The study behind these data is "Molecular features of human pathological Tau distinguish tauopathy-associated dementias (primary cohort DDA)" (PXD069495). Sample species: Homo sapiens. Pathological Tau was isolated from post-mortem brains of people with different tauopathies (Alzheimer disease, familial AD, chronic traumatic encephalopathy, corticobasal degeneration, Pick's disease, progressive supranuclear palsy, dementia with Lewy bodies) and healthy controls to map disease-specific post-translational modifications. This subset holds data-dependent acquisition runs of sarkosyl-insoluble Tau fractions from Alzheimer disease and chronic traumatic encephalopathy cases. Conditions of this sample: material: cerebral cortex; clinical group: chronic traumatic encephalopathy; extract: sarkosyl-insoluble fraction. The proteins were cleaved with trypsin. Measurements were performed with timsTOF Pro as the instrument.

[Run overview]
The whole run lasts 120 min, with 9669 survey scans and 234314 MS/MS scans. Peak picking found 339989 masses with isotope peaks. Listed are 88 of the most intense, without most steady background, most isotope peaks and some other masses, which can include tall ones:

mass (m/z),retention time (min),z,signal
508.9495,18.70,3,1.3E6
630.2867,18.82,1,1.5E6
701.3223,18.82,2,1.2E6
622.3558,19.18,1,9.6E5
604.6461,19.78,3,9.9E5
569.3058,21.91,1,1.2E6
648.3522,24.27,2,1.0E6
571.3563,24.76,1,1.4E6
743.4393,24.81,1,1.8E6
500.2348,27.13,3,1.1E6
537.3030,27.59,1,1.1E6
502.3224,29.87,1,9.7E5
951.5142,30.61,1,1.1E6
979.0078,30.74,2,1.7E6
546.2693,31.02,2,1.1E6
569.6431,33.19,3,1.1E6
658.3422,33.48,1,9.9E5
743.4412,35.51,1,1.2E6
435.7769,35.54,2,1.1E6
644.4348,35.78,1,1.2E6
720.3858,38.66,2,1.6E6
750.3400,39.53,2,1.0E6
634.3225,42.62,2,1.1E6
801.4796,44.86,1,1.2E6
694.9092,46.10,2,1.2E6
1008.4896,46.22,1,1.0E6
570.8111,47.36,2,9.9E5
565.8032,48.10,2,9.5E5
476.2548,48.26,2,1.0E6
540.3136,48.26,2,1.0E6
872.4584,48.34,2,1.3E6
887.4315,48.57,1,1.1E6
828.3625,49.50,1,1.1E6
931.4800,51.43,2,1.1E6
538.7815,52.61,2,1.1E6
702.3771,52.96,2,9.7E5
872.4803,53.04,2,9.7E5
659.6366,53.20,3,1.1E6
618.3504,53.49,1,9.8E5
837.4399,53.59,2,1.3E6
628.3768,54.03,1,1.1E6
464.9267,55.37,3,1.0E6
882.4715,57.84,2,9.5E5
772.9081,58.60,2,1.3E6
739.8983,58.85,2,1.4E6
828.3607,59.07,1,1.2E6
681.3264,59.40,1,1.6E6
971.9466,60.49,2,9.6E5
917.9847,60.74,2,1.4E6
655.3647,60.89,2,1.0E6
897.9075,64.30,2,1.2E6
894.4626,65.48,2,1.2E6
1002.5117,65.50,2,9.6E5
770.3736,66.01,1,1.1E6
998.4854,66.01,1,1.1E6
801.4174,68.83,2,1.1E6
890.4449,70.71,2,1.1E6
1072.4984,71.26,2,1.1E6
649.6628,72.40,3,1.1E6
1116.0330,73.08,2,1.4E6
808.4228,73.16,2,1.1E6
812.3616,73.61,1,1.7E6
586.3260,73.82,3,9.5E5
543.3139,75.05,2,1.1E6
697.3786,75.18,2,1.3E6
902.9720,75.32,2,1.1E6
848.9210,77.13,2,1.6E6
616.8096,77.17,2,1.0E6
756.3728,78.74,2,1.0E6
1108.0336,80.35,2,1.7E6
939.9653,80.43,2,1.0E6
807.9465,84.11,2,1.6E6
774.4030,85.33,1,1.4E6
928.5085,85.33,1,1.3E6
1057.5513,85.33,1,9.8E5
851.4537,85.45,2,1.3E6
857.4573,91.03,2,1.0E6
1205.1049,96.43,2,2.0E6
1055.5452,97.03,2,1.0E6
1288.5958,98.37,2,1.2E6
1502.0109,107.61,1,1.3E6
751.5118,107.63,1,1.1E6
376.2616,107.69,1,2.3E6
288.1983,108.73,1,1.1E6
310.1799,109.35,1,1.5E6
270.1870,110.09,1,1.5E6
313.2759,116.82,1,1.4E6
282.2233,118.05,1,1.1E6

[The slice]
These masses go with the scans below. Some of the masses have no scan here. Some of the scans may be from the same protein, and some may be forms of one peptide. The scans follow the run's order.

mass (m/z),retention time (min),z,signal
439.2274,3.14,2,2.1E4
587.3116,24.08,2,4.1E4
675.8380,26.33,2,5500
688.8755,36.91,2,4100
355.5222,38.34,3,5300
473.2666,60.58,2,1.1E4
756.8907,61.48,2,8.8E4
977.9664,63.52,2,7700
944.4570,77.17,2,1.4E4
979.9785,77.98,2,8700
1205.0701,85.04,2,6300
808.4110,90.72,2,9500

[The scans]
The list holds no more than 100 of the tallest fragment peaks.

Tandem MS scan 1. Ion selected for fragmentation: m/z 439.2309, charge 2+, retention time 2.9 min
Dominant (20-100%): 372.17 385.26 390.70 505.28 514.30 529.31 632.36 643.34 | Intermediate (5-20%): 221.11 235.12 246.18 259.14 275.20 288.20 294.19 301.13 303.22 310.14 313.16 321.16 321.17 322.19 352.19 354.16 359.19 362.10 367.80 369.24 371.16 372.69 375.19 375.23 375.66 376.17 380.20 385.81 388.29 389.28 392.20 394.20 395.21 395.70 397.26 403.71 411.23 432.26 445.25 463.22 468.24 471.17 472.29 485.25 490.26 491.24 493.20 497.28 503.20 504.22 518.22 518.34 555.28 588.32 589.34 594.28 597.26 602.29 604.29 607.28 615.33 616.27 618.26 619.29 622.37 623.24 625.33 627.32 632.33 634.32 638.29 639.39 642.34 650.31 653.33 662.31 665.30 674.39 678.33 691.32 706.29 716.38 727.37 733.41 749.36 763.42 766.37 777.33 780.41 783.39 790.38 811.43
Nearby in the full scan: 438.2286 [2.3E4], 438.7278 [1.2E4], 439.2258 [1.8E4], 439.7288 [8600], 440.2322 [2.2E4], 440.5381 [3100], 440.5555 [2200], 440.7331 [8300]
Assignment: PHEEPLR
How sure: 95%
Next best: nothing close
Protein: Tyrosine-protein phosphatase non-receptor type 9 (PTPN9, P43378)
Annotation:
643.34,y5
514.30,y4
390.70,y6^2+
385.26,y3
780.41,y6
235.12,b2
493.20,b4
625.33,y5-H2O
288.20,y2

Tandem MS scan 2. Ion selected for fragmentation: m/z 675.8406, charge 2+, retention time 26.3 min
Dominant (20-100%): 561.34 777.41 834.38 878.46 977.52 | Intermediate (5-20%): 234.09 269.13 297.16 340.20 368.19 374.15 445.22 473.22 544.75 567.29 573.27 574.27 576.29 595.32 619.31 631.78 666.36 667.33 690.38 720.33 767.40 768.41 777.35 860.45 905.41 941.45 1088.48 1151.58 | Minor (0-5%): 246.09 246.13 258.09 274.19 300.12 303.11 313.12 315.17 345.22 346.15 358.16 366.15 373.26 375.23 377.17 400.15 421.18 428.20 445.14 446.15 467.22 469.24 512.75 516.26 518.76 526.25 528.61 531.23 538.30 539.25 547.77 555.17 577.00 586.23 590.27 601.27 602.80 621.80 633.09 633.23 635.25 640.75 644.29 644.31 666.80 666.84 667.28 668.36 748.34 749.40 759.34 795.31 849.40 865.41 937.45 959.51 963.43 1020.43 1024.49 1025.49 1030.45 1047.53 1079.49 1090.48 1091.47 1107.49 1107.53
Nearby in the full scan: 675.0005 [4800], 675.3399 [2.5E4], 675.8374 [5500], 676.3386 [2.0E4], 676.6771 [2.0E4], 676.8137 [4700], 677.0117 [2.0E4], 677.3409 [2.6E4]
Assignment: AGAC[+71.0371]VTSESTVVR
How sure: 99%
Next best: nothing close
Protein: Protein adenylyltransferase SelO, mitochondrial (SELENOO, Q9BVL4)
Annotation:
878.46,y8
777.41,y7
977.52,y9
561.34,y5
690.38,y6
576.29,y10^2+
374.15,b4
445.22,a5
473.22,b5
574.27,b6
1151.58,y10
860.45,y8-H2O
567.29,y10-H2O^2+
667.33,precursor-NH3^2+
246.09,AC[+71.0371] internal
346.15,a4
274.19,y2
303.11,GAC[+71.0371] internal
666.84,precursor-H2O^2+
602.80,y11-H2O^2+
959.51,y9-H2O
373.26,y3
Further peaks fit a co-eluting peptide: DSQDAGGFGPEDR/2 at m/z 675.78, with b4 446.15, y5 573.27, y6 720.33, y8 834.38, y9 905.41

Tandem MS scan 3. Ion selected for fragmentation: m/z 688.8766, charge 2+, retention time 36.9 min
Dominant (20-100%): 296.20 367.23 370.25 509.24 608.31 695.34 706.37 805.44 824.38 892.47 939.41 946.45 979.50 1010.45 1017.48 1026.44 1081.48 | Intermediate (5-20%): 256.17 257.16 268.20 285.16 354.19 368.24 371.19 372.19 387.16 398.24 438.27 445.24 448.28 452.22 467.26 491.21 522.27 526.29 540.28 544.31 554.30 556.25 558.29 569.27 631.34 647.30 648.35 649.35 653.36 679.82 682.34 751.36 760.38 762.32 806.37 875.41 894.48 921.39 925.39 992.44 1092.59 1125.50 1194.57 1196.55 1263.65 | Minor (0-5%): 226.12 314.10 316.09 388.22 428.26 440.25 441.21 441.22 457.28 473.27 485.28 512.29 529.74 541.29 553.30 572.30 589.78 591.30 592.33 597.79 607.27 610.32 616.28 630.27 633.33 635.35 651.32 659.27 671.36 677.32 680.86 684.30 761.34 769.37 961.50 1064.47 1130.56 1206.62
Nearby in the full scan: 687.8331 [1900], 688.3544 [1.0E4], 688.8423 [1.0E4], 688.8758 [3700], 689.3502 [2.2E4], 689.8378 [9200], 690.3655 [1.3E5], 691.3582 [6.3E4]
Assignment: IGGGLSSVGGGSSTIK
How sure: 99%
Next best: nothing close
Protein: Keratin, type II cytoskeletal 6C (KRT6C, P48668) (or a close relative), a common contaminant
Annotation:
706.37,y8
979.50,y11
892.47,y10
805.44,y9
631.34,y7-H2O
285.16,b4
554.30,b7-H2O
649.35,y7
257.16,a4
653.36,b8-H2O
1263.65,y15
467.26,b6-H2O
398.24,b5
1092.59,y12
544.31,a7
448.28,y4
961.50,y11-H2O
457.28,a6
572.30,b7
485.28,b6
671.36,b8
592.33,y6
1206.62,y14

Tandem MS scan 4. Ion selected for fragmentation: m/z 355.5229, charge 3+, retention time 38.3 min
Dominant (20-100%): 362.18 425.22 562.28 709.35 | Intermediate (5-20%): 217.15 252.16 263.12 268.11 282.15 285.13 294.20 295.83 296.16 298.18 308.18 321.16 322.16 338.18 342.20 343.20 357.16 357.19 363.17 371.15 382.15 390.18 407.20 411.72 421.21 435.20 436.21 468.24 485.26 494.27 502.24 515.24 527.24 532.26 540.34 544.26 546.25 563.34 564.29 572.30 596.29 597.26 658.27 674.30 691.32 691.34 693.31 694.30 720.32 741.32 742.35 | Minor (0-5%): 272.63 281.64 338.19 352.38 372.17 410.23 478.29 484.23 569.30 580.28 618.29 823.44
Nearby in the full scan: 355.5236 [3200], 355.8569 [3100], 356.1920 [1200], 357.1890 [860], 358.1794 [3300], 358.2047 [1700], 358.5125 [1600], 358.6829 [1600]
Assignment: IELFHSYR
How sure: 99%
Next best: nothing close
Protein: Tyrosine-protein phosphatase non-receptor type 9 (PTPN9, P43378)
Annotation:
425.22,y3
562.28,y4
709.35,y5
321.16,y2-NH3
338.18,y2
407.20,y3-H2O
544.26,y4-H2O
485.26,LFHS internal
691.34,y5-H2O
411.72,y6^2+
372.17,FHS internal

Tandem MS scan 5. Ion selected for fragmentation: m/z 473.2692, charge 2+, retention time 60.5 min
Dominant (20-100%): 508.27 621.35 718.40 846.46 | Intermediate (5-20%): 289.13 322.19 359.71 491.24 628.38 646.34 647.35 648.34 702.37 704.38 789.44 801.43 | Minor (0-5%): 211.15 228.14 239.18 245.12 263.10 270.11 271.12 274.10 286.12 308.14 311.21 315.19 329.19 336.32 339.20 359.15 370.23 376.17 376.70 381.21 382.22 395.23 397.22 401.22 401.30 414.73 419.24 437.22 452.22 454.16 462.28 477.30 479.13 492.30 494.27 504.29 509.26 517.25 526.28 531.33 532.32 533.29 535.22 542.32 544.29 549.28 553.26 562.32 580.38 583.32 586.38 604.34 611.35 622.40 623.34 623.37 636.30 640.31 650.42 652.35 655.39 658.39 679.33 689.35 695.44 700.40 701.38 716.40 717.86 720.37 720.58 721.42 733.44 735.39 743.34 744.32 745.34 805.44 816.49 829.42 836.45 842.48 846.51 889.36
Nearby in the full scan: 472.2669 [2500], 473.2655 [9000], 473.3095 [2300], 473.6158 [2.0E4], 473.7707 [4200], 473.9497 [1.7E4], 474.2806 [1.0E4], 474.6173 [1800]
Assignment: VGAPIWFR
How sure: 99%
Next best: nothing close
Protein: Tyrosine-protein phosphatase non-receptor type 9 (PTPN9, P43378)
Annotation:
718.40,y5
508.27,y3
846.46,y7
621.35,y4
789.44,y6
359.71,y5^2+
491.24,y3-NH3
322.19,y2
701.38,y5-NH3
397.22,PIW internal
211.15,PI internal
544.29,PIWF internal
228.14,b3
395.23,y6^2+

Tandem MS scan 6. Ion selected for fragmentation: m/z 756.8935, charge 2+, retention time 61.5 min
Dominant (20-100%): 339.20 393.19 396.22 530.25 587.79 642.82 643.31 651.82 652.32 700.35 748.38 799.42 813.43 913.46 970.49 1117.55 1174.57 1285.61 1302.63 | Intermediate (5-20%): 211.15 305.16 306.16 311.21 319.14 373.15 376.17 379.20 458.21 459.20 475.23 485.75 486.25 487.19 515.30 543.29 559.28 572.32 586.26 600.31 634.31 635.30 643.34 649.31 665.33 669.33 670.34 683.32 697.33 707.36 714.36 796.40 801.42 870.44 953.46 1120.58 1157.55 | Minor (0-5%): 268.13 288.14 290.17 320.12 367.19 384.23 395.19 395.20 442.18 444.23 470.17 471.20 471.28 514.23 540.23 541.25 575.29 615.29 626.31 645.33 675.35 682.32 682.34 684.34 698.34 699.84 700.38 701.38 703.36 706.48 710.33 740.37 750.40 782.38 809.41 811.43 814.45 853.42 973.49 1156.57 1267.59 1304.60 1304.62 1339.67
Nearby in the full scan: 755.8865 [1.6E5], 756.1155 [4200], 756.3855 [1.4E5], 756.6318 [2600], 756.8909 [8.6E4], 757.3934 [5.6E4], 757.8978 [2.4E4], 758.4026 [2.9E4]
Assignment: unknown

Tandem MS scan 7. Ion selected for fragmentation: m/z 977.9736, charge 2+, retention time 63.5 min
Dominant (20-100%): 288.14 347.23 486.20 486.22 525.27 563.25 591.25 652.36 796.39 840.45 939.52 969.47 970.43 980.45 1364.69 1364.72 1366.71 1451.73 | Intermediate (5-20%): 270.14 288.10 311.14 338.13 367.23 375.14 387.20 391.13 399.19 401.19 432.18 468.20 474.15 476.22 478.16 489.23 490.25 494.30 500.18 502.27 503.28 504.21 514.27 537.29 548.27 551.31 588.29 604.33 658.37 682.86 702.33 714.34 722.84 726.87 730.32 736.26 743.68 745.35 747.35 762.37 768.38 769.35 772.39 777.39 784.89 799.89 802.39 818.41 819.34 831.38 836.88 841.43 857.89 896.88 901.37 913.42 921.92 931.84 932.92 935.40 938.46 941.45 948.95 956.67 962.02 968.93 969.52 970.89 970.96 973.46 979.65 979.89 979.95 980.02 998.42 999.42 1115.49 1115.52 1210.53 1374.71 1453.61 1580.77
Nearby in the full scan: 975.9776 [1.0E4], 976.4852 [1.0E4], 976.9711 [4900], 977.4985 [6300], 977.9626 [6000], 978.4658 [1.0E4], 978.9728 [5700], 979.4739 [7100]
Assignment: LC[+71.0371]SESPDNVVSTTGFSIK
How sure: 99%
Next best: nothing close
Protein: ADP-ribosylation factor-like protein 15 (ARL15, Q9NXU5)
Annotation:
840.45,y8
591.25,b5
652.36,y6
939.52,y9
969.47,precursor-NH3^2+
1364.72,y13
563.25,a5
486.20,b4-H2O
525.27,PDNVV internal
288.14,b2
1451.73,y14
347.23,y3
504.21,b4
999.42,b9-NH3
1115.49,b10
551.31,y5
1580.77,y15
494.30,y4
478.16,C[+71.0371]SES internal
998.42,b9-H2O
682.86,y13^2+
391.13,C[+71.0371]SE internal

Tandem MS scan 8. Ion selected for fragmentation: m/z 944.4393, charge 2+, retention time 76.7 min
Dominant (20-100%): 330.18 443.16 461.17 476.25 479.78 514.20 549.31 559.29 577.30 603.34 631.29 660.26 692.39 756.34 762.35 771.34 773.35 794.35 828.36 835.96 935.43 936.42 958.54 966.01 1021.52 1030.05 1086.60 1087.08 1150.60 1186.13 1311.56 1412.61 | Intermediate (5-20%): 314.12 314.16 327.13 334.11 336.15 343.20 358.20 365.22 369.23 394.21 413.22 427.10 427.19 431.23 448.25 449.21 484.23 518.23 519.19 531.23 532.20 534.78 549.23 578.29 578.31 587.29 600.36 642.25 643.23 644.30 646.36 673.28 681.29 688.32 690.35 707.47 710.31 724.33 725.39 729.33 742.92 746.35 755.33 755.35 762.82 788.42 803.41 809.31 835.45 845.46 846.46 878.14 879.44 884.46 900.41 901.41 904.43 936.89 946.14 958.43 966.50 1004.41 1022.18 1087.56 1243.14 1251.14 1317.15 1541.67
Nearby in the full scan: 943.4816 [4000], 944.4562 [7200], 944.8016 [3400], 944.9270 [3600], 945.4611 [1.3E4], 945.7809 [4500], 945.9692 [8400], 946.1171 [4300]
Assignment: FSIQTPEQYYFC[+71.0371]YK
How sure: 80%
Next best: nothing close
Protein: Tyrosine-protein phosphatase non-receptor type 9 (PTPN9, P43378), if the peptide is right
Annotation:
1311.56,y9
577.30,b5
559.29,b5-H2O
935.43,precursor-H2O^2+
794.35,y5
330.18,b3-H2O
476.25,b4
1412.61,y10
631.29,y4
549.31,a5
828.36,PEQYYF internal
518.23,PEQY internal
484.23,y3
681.29,PEQYY internal
448.25,a4

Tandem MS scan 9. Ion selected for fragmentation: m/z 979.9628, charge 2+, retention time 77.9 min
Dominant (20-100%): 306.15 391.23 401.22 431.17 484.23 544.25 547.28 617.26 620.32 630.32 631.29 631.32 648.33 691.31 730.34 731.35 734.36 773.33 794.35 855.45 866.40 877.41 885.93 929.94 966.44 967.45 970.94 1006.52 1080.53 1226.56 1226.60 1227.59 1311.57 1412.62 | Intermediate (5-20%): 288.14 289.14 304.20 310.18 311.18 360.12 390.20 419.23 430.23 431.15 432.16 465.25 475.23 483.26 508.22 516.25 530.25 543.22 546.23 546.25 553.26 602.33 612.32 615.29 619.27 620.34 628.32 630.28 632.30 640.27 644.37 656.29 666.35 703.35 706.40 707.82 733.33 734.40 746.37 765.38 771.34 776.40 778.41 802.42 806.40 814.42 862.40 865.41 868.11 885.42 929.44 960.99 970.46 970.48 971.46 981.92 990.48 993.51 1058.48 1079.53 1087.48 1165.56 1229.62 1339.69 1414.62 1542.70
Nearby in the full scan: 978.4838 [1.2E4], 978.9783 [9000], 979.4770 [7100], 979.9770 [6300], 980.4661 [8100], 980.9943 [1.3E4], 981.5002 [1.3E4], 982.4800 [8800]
Assignment: AFSIQTPEQYYFC[+71.0371]YK
How sure: 99%
Next best: nothing close
Protein: Tyrosine-protein phosphatase non-receptor type 9 (PTPN9, P43378)
Annotation:
1311.57,y9
648.33,b6
306.15,b3
630.32,b6-H2O
547.28,b5
401.22,b4-H2O
631.29,y4
1412.62,y10
484.23,y3
794.35,y5
631.32,b6-NH3
970.94,precursor-H2O^2+
391.23,a4
430.23,SIQT internal
620.34,a6
419.23,b4
310.18,y2
862.40,y13-NH3^2+
288.14,b3-H2O
1165.56,b10
656.29,y9^2+
530.25,b5-NH3
Further peaks fit a co-eluting peptide: VSPDM[+15.9949]AIFITMNPGYAGR/2 at m/z 978.48, with b5 546.23, b6 617.26, y6 620.32, b7 730.34, y7 734.36, b8 877.41, y9 966.44, y10 1079.53, y11 1226.60

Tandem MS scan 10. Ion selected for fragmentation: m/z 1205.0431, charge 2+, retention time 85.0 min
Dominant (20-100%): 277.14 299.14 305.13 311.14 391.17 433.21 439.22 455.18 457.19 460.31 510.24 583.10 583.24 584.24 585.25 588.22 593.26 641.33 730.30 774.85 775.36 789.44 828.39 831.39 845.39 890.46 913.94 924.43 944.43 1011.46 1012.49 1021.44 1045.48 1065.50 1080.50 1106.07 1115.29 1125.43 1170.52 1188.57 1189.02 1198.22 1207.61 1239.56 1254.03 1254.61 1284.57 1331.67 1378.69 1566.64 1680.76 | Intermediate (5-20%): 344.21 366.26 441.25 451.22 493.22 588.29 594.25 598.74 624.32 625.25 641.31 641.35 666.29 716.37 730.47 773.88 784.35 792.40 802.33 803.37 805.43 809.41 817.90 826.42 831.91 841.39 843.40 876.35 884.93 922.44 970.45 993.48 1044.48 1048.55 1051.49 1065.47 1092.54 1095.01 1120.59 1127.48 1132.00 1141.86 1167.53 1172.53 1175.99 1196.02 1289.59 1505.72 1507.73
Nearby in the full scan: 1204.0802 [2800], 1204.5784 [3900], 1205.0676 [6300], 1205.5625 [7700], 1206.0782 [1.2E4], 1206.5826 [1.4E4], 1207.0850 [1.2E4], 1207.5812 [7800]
Assignment: TLQPSNPADSNNPETLFQFSDS
How sure: 99%
Next best: nothing close
Protein: Ribosomal protein S6 kinase alpha-5 (RPS6KA5, O75582)
Annotation:
730.30,y6
1170.52,y10
944.43,y8
583.24,y5
1239.56,b12
924.43,b9
1284.57,y11
641.33,b6
455.18,y4
1011.46,b10
1196.02,precursor-H2O^2+
809.41,b8
993.48,b10-H2O
843.40,y7
792.40,b8-NH3

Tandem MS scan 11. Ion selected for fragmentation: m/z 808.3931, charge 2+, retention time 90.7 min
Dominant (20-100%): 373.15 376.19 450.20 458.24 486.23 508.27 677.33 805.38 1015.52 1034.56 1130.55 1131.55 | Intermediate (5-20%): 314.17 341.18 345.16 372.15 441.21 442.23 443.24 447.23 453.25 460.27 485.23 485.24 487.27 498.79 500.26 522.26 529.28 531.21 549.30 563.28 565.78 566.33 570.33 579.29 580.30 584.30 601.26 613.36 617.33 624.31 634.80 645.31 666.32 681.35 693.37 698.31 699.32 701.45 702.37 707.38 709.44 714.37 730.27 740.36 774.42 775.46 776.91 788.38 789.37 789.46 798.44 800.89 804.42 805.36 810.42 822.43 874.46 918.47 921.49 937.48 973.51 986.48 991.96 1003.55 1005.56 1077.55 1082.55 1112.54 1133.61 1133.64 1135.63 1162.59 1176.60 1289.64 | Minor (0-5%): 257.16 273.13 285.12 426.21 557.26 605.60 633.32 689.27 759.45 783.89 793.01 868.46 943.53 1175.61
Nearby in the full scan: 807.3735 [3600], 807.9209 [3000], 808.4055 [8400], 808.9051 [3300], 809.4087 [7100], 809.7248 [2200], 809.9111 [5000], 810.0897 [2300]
Assignment: [-17.0265]-QNFIDPLQNLC[+71.0371]EK
How sure: 99%
Next best: nothing close
Protein: Endophilin-A2 (SH3GL1, Q99961)
Annotation:
1015.52,y8
1131.55,y9 13C
1130.55,y9
458.24,a4
373.15,b3
450.20,y3
508.27,y8^2+
805.38,y6
486.23,b4
677.33,y5
376.19,FID internal
345.16,a3
563.28,y4
918.47,y7
566.33,PLQNL internal
565.78,y9^2+
1112.54,y9-H2O
698.31,b6
601.26,b5
557.26,y9-NH3^2+

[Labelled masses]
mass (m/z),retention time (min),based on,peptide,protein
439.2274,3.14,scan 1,PHEEPLR,PTPN9
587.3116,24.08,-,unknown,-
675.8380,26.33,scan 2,AGAC[+71.0371]VTSESTVVR,SELENOO
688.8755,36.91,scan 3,IGGGLSSVGGGSSTIK,"KRT6C (or a close relative), a contaminant"
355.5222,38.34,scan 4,IELFHSYR,PTPN9
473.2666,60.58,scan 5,VGAPIWFR,PTPN9
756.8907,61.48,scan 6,unknown,-
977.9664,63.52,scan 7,LC[+71.0371]SESPDNVVSTTGFSIK,ARL15
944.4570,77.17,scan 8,FSIQTPEQYYFC[+71.0371]YK (uncertain),"PTPN9, if the peptide is right"
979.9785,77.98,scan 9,AFSIQTPEQYYFC[+71.0371]YK,PTPN9
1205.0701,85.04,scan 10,TLQPSNPADSNNPETLFQFSDS,RPS6KA5
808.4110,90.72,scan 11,[-17.0265]-QNFIDPLQNLC[+71.0371]EK,SH3GL1

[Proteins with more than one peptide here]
- Scans 1, 4, 5 and 9: 4 peptides of Tyrosine-protein phosphatase non-receptor type 9 (PTPN9, P43378). These scans cover residues 62-69, 82-88, 189-196 and 555-569 of its 593 residues. Scan 8 may belong here too.